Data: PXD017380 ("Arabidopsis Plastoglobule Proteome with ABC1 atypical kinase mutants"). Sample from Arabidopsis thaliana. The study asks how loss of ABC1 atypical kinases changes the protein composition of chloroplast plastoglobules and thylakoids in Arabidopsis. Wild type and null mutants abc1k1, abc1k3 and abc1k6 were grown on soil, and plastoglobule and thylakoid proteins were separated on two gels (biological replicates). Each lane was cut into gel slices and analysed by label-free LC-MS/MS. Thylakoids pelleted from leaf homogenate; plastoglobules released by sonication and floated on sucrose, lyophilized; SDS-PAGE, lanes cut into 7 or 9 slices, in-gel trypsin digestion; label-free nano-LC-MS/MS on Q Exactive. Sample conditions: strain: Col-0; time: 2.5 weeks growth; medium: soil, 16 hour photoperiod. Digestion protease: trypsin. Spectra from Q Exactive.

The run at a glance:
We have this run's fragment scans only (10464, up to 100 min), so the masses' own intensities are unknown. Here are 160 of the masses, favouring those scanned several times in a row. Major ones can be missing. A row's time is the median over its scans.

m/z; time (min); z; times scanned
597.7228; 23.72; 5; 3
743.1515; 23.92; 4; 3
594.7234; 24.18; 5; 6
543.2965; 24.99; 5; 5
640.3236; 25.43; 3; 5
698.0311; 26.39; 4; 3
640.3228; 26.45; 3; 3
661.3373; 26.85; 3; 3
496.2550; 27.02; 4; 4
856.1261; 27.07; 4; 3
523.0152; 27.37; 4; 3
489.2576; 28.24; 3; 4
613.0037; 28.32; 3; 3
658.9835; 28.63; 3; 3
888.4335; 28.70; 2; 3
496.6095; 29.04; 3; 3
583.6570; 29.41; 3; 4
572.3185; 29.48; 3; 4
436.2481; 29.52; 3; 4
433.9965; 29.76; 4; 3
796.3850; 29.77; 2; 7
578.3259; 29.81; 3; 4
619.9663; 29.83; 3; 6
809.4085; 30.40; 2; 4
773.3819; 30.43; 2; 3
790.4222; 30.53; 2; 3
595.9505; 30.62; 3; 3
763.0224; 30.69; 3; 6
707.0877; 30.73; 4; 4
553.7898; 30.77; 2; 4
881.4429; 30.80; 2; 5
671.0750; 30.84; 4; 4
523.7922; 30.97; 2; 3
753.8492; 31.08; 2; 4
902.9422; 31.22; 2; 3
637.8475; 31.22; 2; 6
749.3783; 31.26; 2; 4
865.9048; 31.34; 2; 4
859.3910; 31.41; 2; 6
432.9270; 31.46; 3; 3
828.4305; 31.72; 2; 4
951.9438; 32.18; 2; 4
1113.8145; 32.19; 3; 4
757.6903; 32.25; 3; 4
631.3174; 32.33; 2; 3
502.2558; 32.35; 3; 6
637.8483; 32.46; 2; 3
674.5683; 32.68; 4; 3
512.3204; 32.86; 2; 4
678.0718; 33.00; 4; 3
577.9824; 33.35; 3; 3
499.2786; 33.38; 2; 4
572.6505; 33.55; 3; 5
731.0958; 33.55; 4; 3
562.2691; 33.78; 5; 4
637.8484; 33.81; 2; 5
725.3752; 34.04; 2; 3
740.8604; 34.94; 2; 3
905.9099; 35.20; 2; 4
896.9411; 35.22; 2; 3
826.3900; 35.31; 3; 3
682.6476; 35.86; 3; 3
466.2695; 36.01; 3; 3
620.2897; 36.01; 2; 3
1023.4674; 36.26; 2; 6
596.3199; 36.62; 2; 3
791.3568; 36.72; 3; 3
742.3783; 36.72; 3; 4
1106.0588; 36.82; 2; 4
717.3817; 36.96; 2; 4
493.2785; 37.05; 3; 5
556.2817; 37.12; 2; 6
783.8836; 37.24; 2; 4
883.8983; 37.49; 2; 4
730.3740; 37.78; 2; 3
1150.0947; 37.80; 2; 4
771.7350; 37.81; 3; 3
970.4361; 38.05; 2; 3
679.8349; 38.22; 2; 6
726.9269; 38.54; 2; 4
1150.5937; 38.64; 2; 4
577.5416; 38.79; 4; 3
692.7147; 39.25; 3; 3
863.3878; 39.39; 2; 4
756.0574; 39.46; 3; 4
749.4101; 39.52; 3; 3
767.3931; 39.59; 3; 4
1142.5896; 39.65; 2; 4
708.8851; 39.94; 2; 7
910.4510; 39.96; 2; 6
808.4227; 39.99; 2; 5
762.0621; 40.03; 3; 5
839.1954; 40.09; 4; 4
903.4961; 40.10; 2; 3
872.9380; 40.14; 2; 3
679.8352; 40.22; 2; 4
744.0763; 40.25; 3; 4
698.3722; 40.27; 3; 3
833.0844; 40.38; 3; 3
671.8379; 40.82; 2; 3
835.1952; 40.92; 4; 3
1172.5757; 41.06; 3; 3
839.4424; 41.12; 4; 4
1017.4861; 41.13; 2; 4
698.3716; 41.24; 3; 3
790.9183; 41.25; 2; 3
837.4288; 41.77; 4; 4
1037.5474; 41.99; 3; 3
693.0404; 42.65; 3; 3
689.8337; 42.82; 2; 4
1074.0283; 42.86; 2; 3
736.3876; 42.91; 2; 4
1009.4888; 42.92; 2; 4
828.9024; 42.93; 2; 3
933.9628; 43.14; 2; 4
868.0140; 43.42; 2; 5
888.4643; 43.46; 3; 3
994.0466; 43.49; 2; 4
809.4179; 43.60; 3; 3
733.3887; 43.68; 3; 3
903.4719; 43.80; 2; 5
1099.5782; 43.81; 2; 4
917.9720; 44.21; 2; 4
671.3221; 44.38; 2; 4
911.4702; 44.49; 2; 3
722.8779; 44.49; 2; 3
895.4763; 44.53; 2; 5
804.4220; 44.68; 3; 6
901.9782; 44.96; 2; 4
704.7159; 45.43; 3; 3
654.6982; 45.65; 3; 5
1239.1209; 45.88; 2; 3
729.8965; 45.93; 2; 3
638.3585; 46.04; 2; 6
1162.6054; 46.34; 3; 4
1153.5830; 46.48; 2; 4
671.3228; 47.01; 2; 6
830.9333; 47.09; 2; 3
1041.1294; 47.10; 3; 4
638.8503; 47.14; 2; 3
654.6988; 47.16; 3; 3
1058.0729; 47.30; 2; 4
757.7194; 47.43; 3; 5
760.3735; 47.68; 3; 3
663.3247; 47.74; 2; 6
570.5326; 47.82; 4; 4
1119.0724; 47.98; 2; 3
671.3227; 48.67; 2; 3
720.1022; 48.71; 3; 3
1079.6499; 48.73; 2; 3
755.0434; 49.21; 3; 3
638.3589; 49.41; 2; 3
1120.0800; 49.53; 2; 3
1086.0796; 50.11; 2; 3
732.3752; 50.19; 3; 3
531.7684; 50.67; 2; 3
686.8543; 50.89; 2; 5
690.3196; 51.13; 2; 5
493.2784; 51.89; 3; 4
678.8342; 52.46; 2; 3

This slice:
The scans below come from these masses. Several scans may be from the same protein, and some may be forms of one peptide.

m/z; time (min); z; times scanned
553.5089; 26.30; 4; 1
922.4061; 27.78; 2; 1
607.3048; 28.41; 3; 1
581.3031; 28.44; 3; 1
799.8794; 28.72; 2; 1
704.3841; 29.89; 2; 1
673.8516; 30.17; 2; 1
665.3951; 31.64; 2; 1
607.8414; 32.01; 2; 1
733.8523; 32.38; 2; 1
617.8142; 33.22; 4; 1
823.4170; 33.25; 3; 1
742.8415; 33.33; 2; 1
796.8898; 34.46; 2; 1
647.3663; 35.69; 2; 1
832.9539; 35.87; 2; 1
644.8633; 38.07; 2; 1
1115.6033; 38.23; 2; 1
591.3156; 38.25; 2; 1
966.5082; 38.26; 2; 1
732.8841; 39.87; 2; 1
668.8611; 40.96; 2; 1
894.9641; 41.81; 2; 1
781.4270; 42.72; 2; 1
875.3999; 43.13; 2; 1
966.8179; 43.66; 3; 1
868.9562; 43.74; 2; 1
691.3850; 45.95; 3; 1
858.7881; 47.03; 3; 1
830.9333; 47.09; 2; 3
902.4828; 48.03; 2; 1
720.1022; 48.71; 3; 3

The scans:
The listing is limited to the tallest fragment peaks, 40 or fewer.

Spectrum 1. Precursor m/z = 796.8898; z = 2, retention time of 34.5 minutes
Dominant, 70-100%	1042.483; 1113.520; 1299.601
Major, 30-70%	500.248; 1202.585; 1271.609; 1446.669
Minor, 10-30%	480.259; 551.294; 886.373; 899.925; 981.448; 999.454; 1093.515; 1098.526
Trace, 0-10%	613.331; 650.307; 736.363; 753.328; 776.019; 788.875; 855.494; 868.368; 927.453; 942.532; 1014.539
Explained peaks: 1113.52 [b10], 1299.60 [b11], 1042.48 [b9], 1446.67 [b12], 1271.61 [a11], 500.25 [b4], 551.29 [y4], 480.26 [y3], 927.45 [b8], 650.31 [b11++], 613.33 [b5]
Proposed sequence: RVEDIGQEDAWFK
Assignment confidence: secure, 99%
From: Protein ACTIVITY OF BC1 COMPLEX KINASE 8, chloroplastic (ABC1K8, Q93Y08)
Probably mixed in: M(+15.99)LHNGTESLVM(+15.99)EASPQELALGK/3 at m/z 796.39, with 855.49 [y8], 886.37 [b8], 942.53 [y9], 999.45 [b9], 1098.53 [b10]

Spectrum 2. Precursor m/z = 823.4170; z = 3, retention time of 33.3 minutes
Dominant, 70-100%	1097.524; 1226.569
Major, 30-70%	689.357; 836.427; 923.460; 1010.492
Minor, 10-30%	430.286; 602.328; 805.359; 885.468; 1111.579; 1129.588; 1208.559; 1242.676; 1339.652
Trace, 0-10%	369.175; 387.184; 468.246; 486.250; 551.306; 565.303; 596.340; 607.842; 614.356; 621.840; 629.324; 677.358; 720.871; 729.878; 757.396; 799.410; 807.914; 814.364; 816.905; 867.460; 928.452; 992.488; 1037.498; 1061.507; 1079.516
Explained peaks: 1097.52 [y11], 1226.57 [y12], 923.46 [y9], 1010.49 [y10], 689.36 [y7], 836.43 [y8], 1339.65 [y13], 602.33 [y6], 1129.59 [b10], 1242.68 [b11], 885.47 [b8], 1111.58 [b10-H2O], 1208.56 [y12-H2O], 486.25 [b4], 614.36 [b5], 387.18 [b3], 807.91 [b15-H2O++], 992.49 [y10-H2O], 729.88 [b13++], 468.25 [b4-H2O], 565.30 [b10++], 621.84 [b11++], 867.46 [b8-H2O], 816.91 [b15++], 720.87 [b13-H2O++], 1079.52 [y11-H2O], 369.18 [b3-H2O], 677.36 [b12-H2O++], 596.34 [b5-H2O]
Proposed sequence: EKEVKPSSPFLESSSFSGDAALR
Assignment confidence: secure, 99%
From: Long-chain-fatty-acid--[acyl-carrier-protein] ligase AEE15, chloroplastic (AAE15, Q8W471)

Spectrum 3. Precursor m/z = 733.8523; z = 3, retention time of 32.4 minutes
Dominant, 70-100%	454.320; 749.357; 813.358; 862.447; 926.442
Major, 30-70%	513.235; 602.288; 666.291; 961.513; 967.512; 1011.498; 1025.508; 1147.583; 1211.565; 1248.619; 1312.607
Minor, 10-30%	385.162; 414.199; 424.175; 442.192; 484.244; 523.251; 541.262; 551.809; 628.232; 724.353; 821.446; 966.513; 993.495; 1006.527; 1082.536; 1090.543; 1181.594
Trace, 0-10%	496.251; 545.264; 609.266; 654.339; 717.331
Explained peaks: -
Proposed sequence: unassigned

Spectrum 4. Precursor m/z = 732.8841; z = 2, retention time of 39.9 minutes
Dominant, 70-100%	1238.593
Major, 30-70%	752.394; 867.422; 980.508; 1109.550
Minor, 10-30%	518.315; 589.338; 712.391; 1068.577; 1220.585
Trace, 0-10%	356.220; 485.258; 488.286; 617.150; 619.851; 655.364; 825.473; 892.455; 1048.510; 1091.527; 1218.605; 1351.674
Explained peaks: 1238.59 [y10], 867.42 [y7], 1109.55 [y9], 980.51 [y8], 752.39 [y6], 589.34 [y5], 1220.59 [y10-H2O], 1351.67 [y11], 356.22 [b3], 488.29 [y4], 485.26 [b4], 1091.53 [y9-H2O]
Proposed sequence: LLEELDYTLEAR
Assignment confidence: secure, 99%
From: Protein ACTIVITY OF BC1 COMPLEX KINASE 1, chloroplastic (ABC1K1, Q8RWG1)

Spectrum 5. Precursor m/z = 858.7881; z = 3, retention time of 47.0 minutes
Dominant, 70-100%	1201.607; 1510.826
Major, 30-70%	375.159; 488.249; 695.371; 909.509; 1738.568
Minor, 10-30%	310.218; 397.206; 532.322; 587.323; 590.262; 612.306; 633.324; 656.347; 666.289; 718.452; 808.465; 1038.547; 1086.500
Explained peaks: 1510.83 [y13], 1201.61 [y10], 695.37 [y6], 909.51 [y8], 488.25 [int. PNYI], 1038.55 [y9], 666.29 [b5], 587.32 [int. PNYIV], 808.47 [y7]
Proposed sequence: YQPNYIVSVPLVYETLYSGIQK
Assignment confidence: probable, 90%
From: Long-chain-fatty-acid--[acyl-carrier-protein] ligase AEE15, chloroplastic (AAE15, Q8W471)

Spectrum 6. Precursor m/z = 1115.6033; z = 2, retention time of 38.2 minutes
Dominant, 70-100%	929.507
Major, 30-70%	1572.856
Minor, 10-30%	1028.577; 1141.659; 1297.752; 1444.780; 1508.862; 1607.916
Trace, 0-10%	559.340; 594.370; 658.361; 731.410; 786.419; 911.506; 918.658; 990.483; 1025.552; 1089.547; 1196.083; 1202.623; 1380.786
Explained peaks: 929.51 [y9], 1572.86 [y15], 1141.66 [y11], 1297.75 [y13], 1028.58 [y10], 1444.78 [y14], 1607.92 [y16-CH4SO], 1380.79 [y14-CH4SO], 1089.55 [b10], 1202.62 [b11], 990.48 [b9], 658.36 [b6], 1025.55 [b10-CH4SO], 786.42 [b7], 911.51 [y9-H2O], 731.41 [y7]
Proposed sequence: VLQAM(+15.99)VQM(+15.99)GVLVPTGDLTAVR
Assignment confidence: probable, 90%
From: Protein ACTIVITY OF BC1 COMPLEX KINASE 8, chloroplastic (ABC1K8, Q93Y08)

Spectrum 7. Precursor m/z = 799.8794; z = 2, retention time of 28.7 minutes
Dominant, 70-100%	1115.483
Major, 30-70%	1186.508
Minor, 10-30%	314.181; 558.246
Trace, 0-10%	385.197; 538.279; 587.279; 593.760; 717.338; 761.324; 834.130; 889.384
Explained peaks: 1115.48 [y9], 1186.51 [y10], 558.25 [y9++], 593.76 [y10++], 587.28 [y5], 889.38 [y7], 761.32 [y6]
Proposed sequence: VDVVAPEQC(+71.04)PEEGR
Assignment confidence: uncertain, 40%
From: L-ascorbate peroxidase T, chloroplastic (APXT, Q42593), if the peptide is right

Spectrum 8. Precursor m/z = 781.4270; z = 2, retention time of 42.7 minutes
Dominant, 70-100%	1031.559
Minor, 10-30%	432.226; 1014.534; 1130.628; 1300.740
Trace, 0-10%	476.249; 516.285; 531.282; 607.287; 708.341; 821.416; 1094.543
Explained peaks: 1031.56 [y9], 1130.63 [y10], 432.23 [b4], 1014.53 [y9-NH3], 1300.74 [y12], 708.34 [y6], 821.42 [y7], 476.25 [y4], 516.29 [y9++], 607.29 [y5]
Proposed sequence: NFGLVPLLTMNNTK
Assignment confidence: secure, 99%
From: NAD(P)H-quinone oxidoreductase subunit 5, chloroplastic (ndhF, P56752)

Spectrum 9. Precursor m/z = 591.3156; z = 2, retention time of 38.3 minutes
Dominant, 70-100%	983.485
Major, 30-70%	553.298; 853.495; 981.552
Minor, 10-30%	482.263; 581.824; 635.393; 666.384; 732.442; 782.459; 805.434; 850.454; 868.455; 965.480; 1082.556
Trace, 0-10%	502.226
Explained peaks: 983.49 [y8], 553.30 [y5], 482.26 [y4], 666.38 [y6], 868.46 [y7], 1082.56 [y9], 965.48 [y8-H2O], 850.45 [y7-H2O]
Proposed sequence: VVDW(+15.99)LASTFK
Assignment confidence: probable, 90%
From: Heat shock 70 kDa protein 7, chloroplastic (HSP70-7, Q9LTX9)

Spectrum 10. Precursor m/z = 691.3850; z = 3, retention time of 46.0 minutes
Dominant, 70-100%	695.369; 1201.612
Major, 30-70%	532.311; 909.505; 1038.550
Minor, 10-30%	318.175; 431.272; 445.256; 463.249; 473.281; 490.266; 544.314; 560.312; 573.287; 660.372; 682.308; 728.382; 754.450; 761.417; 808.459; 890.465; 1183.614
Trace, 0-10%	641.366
Against scan 5, the neutral mass is about 502.21 Da lighter. Shared peaks include scan 5's y6, y7, y8, y9 and y10.
Explained peaks: 695.37 [y6], 1201.61 [y10], 909.51 [y8], 532.31 [y5], 1038.55 [y9], 808.46 [y7], 544.31 [b5-H2O], 754.45 [b7-H2O], 641.37 [b6-H2O]
Proposed sequence: YIVSVPLVYETLYSGIQK
Assignment confidence: probable, 90%
From: Long-chain-fatty-acid--[acyl-carrier-protein] ligase AEE15, chloroplastic (AAE15, Q8W471)

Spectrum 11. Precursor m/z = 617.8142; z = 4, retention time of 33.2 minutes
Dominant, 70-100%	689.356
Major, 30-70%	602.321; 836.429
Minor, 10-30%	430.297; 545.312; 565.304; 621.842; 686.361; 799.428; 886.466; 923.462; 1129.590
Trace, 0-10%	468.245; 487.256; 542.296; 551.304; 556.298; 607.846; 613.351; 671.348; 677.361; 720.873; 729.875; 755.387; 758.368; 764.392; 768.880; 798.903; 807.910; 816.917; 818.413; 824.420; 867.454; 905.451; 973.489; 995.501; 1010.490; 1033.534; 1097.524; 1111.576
The same neutral mass as scan 2, at another charge and at about the same time. Shared peaks include scan 2's b13++, b15++, y6, y7, y8, y9, y10 and y11.
Explained peaks: 689.36 [y7], 602.32 [y6], 836.43 [y8], 686.36 [b12++], 923.46 [y9], 545.31 [y5], 621.84 [b11++], 565.30 [b10++], 1129.59 [b10], 720.87 [b13-H2O++], 807.91 [b15-H2O++], 729.88 [b13++], 677.36 [b12-H2O++], 556.30 [b10-H2O++], 671.35 [y7-H2O], 867.45 [b8-H2O], 1111.58 [b10-H2O], 1097.52 [y11], 818.41 [y8-H2O], 468.25 [b4-H2O], 816.92 [b15++], 487.26 [int. PFLE], 905.45 [y9-H2O], 1010.49 [y10], 764.39 [b14-H2O++]
Proposed sequence: EKEVKPSSPFLESSSFSGDAALR
Assignment confidence: probable, 90%
From: Long-chain-fatty-acid--[acyl-carrier-protein] ligase AEE15, chloroplastic (AAE15, Q8W471)

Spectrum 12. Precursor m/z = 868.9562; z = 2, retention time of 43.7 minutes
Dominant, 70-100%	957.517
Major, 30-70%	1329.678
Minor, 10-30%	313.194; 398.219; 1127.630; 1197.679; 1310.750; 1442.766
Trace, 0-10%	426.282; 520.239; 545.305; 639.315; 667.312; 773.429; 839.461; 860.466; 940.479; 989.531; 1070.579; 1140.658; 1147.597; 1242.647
Explained peaks: 957.52 [y9], 1329.68 [y13], 1127.63 [y11], 1442.77 [y14], 1242.65 [y12], 773.43 [y7], 860.47 [y8], 667.31 [b6], 940.48 [y9-NH3], 639.32 [a6]
Proposed sequence: FFISDGLPSPFGPTVR
Assignment confidence: secure, 99%
From: Isoamylase 1, chloroplastic (ISA1, O04196)

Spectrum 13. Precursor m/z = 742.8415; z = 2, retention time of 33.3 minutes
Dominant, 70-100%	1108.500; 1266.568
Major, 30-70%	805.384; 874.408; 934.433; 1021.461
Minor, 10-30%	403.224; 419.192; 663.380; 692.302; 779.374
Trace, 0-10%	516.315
Explained peaks: 1266.57 [y11], 1108.50 [y9], 1021.46 [y8], 805.38 [y6], 934.43 [y7], 692.30 [y5], 419.19 [y3]
Proposed sequence: AFGTSSELC(+57.02)IDER
Assignment confidence: secure, 99%
From: Ribonuclease J (RNJ, Q84W56)

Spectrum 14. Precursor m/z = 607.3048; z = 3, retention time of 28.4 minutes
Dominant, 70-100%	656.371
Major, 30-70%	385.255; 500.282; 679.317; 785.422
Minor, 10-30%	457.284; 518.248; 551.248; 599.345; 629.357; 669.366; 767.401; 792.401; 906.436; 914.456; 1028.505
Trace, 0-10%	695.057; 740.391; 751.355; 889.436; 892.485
Explained peaks: 656.37 [y6], 500.28 [y4], 385.26 [y3], 679.32 [b6], 785.42 [y7], 792.40 [b7], 1028.51 [y9], 906.44 [b8], 599.35 [y5], 914.46 [y8], 518.25 [b9++], 767.40 [y7-H2O], 551.25 [b5]
Proposed sequence: SPTHQQLNEEGVDLPR
Assignment confidence: secure, 99%
From: Probable inactive receptor kinase At3g02880 (At3g02880, Q9M8T0)

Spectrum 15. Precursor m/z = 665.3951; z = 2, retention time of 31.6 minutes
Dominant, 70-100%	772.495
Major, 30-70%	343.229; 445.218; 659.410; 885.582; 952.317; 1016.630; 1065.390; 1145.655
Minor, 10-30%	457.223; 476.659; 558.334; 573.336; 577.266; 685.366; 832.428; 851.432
Explained peaks: 772.50 [y7], 1145.66 [y10], 885.58 [y8], 1016.63 [y9], 343.23 [y3], 445.22 [b4], 659.41 [y6], 573.34 [y10++]
Proposed sequence: ALEMILTSKPVK
Assignment confidence: secure, 99%
From: Peroxisomal fatty acid beta-oxidation multifunctional protein MFP2 (MFP2, Q9ZPI5)

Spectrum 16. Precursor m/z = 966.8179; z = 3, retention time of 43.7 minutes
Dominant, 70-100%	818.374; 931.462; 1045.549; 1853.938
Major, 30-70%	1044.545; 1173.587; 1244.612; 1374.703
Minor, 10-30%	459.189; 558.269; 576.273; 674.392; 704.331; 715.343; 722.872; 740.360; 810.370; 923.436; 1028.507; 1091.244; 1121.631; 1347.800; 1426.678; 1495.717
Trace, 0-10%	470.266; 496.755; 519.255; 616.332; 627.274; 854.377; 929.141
Explained peaks: 1853.94 [y16], 818.37 [y7], 931.46 [y8], 1045.55 [b10], 1173.59 [y10], 1244.61 [y11], 1044.55 [y9], 576.27 [y5], 704.33 [y6], 1028.51 [b10-NH3], 558.27 [y5-H2O], 616.33 [b6], 470.27 [b5-H2O], 519.26 [y4]
Proposed sequence: SSLVTQGMQIPVYSYAEIINQGQESR
Assignment confidence: probable, 90%
From: Long-chain-fatty-acid--[acyl-carrier-protein] ligase AEE15, chloroplastic (AAE15, Q8W471)

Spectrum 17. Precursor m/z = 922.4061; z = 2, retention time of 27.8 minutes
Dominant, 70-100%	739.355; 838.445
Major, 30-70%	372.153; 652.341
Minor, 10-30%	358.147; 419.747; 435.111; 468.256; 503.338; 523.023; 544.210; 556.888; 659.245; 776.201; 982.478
Explained peaks: 838.45 [y8], 739.36 [y7], 652.34 [y6], 372.15 [b3-H2O], 982.48 [y10], 659.25 [b6-H2O], 544.21 [b5-H2O]
Proposed sequence: EIM(+15.99)DGDANGSVSPSTYGK
Assignment confidence: uncertain, 60%
From: Starch synthase 2, chloroplastic/amyloplastic (SS2, Q9MAC8), if the peptide is right

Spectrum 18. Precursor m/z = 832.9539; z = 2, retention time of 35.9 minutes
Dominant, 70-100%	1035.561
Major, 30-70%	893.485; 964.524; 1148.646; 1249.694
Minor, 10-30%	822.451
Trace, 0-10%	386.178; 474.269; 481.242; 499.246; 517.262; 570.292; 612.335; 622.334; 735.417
Explained peaks: 1035.56 [y10], 964.52 [y9], 1148.65 [y11], 1249.69 [y12], 893.49 [y8], 822.45 [y7], 622.33 [y5], 735.42 [y6], 517.26 [b5], 612.34 [b6-H2O]
Proposed sequence: ISSQTIAAASLGQVYR
Assignment confidence: secure, 99%
From: Protein ACTIVITY OF BC1 COMPLEX KINASE 1, chloroplastic (ABC1K1, Q8RWG1)

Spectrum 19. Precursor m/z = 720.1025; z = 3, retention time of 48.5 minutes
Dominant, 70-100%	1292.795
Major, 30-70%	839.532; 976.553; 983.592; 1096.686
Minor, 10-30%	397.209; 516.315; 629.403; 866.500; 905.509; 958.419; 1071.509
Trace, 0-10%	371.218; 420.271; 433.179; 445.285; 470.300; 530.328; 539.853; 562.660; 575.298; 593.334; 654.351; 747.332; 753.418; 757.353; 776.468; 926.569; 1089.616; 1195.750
Explained peaks: 1292.80 [y12], 983.59 [y9], 1096.69 [y10], 839.53 [y7], 629.40 [y5], 397.21 [int. PDAI], 866.50 [b9], 926.57 [y8], 1195.75 [y11], 470.30 [b5], 753.42 [b8], 420.27 [y7++], 593.33 [int. PDAIPV], 530.33 [y4]
Proposed sequence: IVTGVPDAIPVIGSPLVELLR
Assignment confidence: secure, 99%
From: Cytochrome b6 (petB, P56773)

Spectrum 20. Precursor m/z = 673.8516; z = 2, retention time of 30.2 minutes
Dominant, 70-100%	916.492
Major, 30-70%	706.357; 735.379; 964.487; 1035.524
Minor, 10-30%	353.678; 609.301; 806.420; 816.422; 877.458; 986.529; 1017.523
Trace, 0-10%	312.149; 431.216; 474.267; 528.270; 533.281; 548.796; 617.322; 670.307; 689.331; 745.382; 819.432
Explained peaks: 916.49 [y8], 706.36 [y6], 353.68 [y6++], 1017.52 [y9], 609.30 [y5], 819.43 [y7], 312.15 [b3-H2O], 689.33 [y6-NH3], 528.27 [b5], 431.22 [b4]
Proposed sequence: LSETPLPPSSYR
Assignment confidence: probable, 90%
From: hypothetical protein (AT9943_LOCUS17149, A0A7G2F241)

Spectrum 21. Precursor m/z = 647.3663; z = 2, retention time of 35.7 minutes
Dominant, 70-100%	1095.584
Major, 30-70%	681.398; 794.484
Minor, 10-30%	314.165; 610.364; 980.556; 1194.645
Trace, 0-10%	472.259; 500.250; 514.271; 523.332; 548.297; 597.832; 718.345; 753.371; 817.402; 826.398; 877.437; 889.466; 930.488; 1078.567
Against scan 9, the neutral mass is about 112.10 Da heavier. Moved by the same mass: scan 9's y7 to 980.56 (y8 here), y8 to 1095.58 (y9 here), y9 to 1194.65 (y10 here).
Explained peaks: 1095.58 [y9], 681.40 [y6], 794.48 [y7], 980.56 [y8], 610.36 [y5], 1194.65 [y10], 1078.57 [y9-NH3], 548.30 [y9++], 597.83 [y10++], 472.26 [a4], 500.25 [b4], 523.33 [y4], 514.27 [int. VDWL]
Proposed sequence: VVDWLASTFKK
Assignment confidence: secure, 99%
From: Heat shock 70 kDa protein 7, chloroplastic (HSP70-7, Q9LTX9)

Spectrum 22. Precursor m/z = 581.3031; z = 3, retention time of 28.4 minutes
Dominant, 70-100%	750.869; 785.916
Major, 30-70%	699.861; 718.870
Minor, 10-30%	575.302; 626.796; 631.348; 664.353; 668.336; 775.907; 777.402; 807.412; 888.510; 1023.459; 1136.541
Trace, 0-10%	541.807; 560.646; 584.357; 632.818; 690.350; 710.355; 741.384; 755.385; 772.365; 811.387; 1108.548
Explained peaks: 750.87 [y12++], 807.41 [y13++], 575.30 [b9++], 626.80 [y10++], 690.35 [y6], 632.82 [b10++]
Proposed sequence: KITFYQDRPDIM(+15.99)AK
Assignment confidence: probable, 90%
From: Puromycin-sensitive aminopeptidase (MPA1, Q8H0S9)

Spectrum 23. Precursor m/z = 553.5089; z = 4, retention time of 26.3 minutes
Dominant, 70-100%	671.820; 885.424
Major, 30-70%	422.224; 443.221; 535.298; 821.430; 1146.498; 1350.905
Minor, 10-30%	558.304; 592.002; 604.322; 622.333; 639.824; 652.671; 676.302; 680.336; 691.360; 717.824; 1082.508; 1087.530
Explained peaks: 671.82 [y11++], 885.42 [y7], 821.43 [y7-CH4SO], 1146.50 [y9], 535.30 [b6], 443.22 [y7++], 1082.51 [y9-CH4SO], 622.33 [b7], 691.36 [b8-H2O], 604.32 [b7-H2O]
Proposed sequence: AAHAALSSC(+57.02)PVTC(+57.02)PLSHM(+15.99)ER
Assignment confidence: probable, 90%
From: Ribonuclease J (RNJ, Q84W56)

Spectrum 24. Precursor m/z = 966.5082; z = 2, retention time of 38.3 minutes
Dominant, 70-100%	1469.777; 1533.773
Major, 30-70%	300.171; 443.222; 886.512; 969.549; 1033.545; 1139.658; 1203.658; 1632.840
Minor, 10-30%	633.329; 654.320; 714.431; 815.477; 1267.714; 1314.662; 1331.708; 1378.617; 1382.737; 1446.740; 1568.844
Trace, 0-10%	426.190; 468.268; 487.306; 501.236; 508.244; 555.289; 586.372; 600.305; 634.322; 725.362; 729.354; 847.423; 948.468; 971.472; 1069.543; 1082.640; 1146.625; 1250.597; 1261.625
Explained peaks: 1533.77 [y15], 1469.78 [y15-CH4SO], 1203.66 [y12], 1033.55 [y10], 969.55 [y10-CH4SO], 1139.66 [y12-CH4SO], 300.17 [b2], 886.51 [y9], 1632.84 [y16], 815.48 [y8], 1568.84 [y16-CH4SO], 1382.74 [y14-CH4SO], 714.43 [y7], 1267.71 [y13-CH4SO], 1446.74 [y14], 1331.71 [y13], 1314.66 [y13-NH3], 1146.63 [y11], 487.31 [y4], 468.27 [b4-H2O], 729.35 [b6], 1082.64 [y11-CH4SO], 586.37 [y5]
Proposed sequence: WLVSDQGIM(+15.99)ATGAVNVVR
Assignment confidence: secure, 99%
From: Long-chain-fatty-acid--[acyl-carrier-protein] ligase AEE15, chloroplastic (AAE15, Q8W471)

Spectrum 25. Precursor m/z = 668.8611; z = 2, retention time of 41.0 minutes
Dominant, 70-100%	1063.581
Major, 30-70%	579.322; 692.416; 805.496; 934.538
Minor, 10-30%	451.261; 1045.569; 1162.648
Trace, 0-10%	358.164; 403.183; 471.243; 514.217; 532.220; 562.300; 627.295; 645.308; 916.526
Explained peaks: 1063.58 [y8], 934.54 [y7], 692.42 [y5], 805.50 [y6], 579.32 [y4], 1162.65 [y9], 1045.57 [y8-H2O], 451.26 [y3], 358.16 [int. VEE], 916.53 [y7-H2O], 532.22 [b5], 514.22 [b5-H2O], 562.30 [y4-NH3], 403.18 [b4], 645.31 [b6], 627.30 [b6-H2O], 471.24 [int. VEEL]
Proposed sequence: SSVEELLQIYR
Assignment confidence: secure, 99%
From: Long-chain-fatty-acid--[acyl-carrier-protein] ligase AEE15, chloroplastic (AAE15, Q8W471)

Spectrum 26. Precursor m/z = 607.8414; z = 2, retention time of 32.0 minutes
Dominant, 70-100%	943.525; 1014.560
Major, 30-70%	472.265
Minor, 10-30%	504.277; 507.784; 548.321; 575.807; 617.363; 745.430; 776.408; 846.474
Explained peaks: 943.53 [y8], 1014.56 [y9], 472.27 [y8++], 846.47 [y7], 507.78 [y9++], 617.36 [y5], 504.28 [y4]
Proposed sequence: TVAPTQILSER
Assignment confidence: secure, 99%
From: Actin-related protein 9 (ARP9, Q9LSW2)

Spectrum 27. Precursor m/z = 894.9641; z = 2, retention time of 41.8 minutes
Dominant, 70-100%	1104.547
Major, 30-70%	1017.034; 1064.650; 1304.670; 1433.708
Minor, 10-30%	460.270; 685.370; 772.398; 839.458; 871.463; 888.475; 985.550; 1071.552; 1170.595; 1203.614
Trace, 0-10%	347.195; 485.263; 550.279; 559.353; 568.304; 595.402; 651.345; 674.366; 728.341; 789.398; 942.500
Explained peaks: 1104.55 [y10], 1304.67 [y12], 1433.71 [y13], 1203.61 [y11], 685.37 [b6], 772.40 [b7], 460.27 [y4], 888.48 [y8], 674.37 [y6], 347.20 [y3], 789.40 [y7], 559.35 [y5], 568.30 [b5-H2O], 485.26 [b4]
Proposed sequence: ELIETVSEVDDVLAEK
Assignment confidence: secure, 99%
From: Elongation factor G-1, mitochondrial (MEFG1, Q9C641) (or a close relative)

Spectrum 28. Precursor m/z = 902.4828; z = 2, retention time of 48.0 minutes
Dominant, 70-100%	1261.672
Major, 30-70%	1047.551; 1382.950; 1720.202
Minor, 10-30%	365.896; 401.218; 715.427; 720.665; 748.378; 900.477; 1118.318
Explained peaks: 1261.67 [y11], 1047.55 [y9], 900.48 [y8], 401.22 [y3]
Proposed sequence: EGGSLVTLFADSLLPER
Assignment confidence: probable, 90%
From: Nuclear pore complex protein NUP88 (NUP88, Q9FFK6)

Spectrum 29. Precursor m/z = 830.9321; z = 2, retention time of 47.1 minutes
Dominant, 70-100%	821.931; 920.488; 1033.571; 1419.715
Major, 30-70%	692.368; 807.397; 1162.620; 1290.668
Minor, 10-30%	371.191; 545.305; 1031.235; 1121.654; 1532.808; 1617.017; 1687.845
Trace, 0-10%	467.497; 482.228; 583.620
Explained peaks: 920.49 [y8], 1419.72 [y12], 821.93 [p-H2O++], 1033.57 [y9], 807.40 [y7], 1290.67 [y11], 1162.62 [y10], 692.37 [y6], 371.19 [b3], 1532.81 [y13], 545.31 [y5], 482.23 [b4-NH3]
Proposed sequence: QLEQEILDFAEGLR
Assignment confidence: secure, 99%
From: Long-chain-fatty-acid--[acyl-carrier-protein] ligase AEE15, chloroplastic (AAE15, Q8W471)

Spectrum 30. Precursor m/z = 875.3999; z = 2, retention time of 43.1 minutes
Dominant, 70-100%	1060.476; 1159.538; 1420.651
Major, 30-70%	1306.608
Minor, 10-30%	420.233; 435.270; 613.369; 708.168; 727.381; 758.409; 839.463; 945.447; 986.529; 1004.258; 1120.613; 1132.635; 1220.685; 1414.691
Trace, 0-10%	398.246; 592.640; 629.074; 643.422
Explained peaks: 1159.54 [y8], 1060.48 [y7], 1420.65 [y10], 1306.61 [y9], 945.45 [y6], 435.27 [y3], 727.38 [y5]
Proposed sequence: NSQNFVDW(+31.99)YEFLR
Assignment confidence: probable, 90%
From: NAD(P)H-quinone oxidoreductase subunit 5, chloroplastic (ndhF, P56752)

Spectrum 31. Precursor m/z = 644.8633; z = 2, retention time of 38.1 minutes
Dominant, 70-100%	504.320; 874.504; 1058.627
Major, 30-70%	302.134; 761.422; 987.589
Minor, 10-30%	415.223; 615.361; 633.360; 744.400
Explained peaks: 1058.63 [y9], 874.50 [y7], 504.32 [y4], 302.13 [b3], 987.59 [y8], 761.42 [y6], 744.40 [y6-NH3], 633.36 [y5], 415.22 [b4]
Proposed sequence: TEALLQEPFLK
Assignment confidence: secure, 99%
From: Ferredoxin--nitrite reductase, chloroplastic (NIR1, Q39161)

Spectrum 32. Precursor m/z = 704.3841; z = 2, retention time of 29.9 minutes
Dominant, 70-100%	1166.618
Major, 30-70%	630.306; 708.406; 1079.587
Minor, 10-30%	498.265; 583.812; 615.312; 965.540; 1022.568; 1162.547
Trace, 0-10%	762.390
Explained peaks: 1166.62 [y12], 1079.59 [y11], 708.41 [y6], 1022.57 [y10], 498.27 [y4], 583.81 [y12++], 965.54 [y9]
Proposed sequence: AGISGGGSLPIHVDK
Assignment confidence: probable, 90%
From: Long-chain-fatty-acid--[acyl-carrier-protein] ligase AEE15, chloroplastic (AAE15, Q8W471)

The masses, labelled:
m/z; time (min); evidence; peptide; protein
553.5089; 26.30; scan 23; AAHAALSSC(+57.02)PVTC(+57.02)PLSHM(+15.99)ER; RNJ
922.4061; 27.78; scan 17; EIM(+15.99)DGDANGSVSPSTYGK (uncertain); SS2, if the peptide is right
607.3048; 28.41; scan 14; SPTHQQLNEEGVDLPR; At3g02880
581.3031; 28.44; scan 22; KITFYQDRPDIM(+15.99)AK; MPA1
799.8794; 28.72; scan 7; VDVVAPEQC(+71.04)PEEGR (only a guess); APXT, if the peptide is right
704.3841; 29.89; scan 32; AGISGGGSLPIHVDK; AAE15
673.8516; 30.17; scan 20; LSETPLPPSSYR; hypothetical protein (A0A7G2F241)
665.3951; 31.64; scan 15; ALEMILTSKPVK; MFP2
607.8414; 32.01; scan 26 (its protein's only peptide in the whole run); TVAPTQILSER; ARP9 (rests on one peptide)
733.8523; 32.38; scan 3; not assigned; -
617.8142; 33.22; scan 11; EKEVKPSSPFLESSSFSGDAALR; AAE15
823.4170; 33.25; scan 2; EKEVKPSSPFLESSSFSGDAALR; AAE15
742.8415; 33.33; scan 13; AFGTSSELC(+57.02)IDER; RNJ
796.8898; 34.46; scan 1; RVEDIGQEDAWFK; ABC1K8
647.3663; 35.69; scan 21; VVDWLASTFKK; HSP70-7
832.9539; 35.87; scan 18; ISSQTIAAASLGQVYR; ABC1K1
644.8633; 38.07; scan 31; TEALLQEPFLK; NIR1
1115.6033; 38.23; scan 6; VLQAM(+15.99)VQM(+15.99)GVLVPTGDLTAVR; ABC1K8
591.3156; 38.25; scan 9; VVDW(+15.99)LASTFK; HSP70-7
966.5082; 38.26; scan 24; WLVSDQGIM(+15.99)ATGAVNVVR; AAE15
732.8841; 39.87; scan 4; LLEELDYTLEAR; ABC1K1
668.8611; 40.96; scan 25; SSVEELLQIYR; AAE15
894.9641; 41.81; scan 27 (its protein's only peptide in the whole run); ELIETVSEVDDVLAEK; MEFG1 (or a close relative) (rests on one peptide)
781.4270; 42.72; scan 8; NFGLVPLLTMNNTK; ndhF
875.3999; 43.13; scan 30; NSQNFVDW(+31.99)YEFLR; ndhF
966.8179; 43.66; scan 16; SSLVTQGMQIPVYSYAEIINQGQESR; AAE15
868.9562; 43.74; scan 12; FFISDGLPSPFGPTVR; ISA1
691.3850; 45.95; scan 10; YIVSVPLVYETLYSGIQK; AAE15
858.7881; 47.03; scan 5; YQPNYIVSVPLVYETLYSGIQK; AAE15
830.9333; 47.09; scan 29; QLEQEILDFAEGLR; AAE15
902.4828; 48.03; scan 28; EGGSLVTLFADSLLPER; NUP88
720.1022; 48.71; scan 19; IVTGVPDAIPVIGSPLVELLR; petB

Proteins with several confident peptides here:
- Scans 1 and 6: 2 peptides of Protein ACTIVITY OF BC1 COMPLEX KINASE 8, chloroplastic (ABC1K8, Q93Y08). These scans cover residues 137-149 and 502-522 of its 761 residues.
- Scans 2, 5, 10, 11, 16, 24, 25, 29 and 32: 8 peptides of Long-chain-fatty-acid--[acyl-carrier-protein] ligase AEE15, chloroplastic (AAE15, Q8W471). These scans cover residues 70-92, 131-144, 164-181, 185-195, 234-259, 363-384 and 469-483 of its 727 residues.
- Scans 4 and 18: 2 peptides of Protein ACTIVITY OF BC1 COMPLEX KINASE 1, chloroplastic (ABC1K1, Q8RWG1). These scans cover residues 237-252 and 312-323 of its 682 residues.
- Scans 8 and 30: 2 peptides of NAD(P)H-quinone oxidoreductase subunit 5, chloroplastic (ndhF, P56752). These scans cover residues 490-503 and 592-604 of its 746 residues.
- Scans 9 and 21: 2 peptides of Heat shock 70 kDa protein 7, chloroplastic (HSP70-7, Q9LTX9). These scans cover residues 307-317 of its 718 residues.
- Scans 13 and 23: 2 peptides of Ribonuclease J (RNJ, Q84W56). These scans cover residues 557-569 and 619-638 of its 911 residues.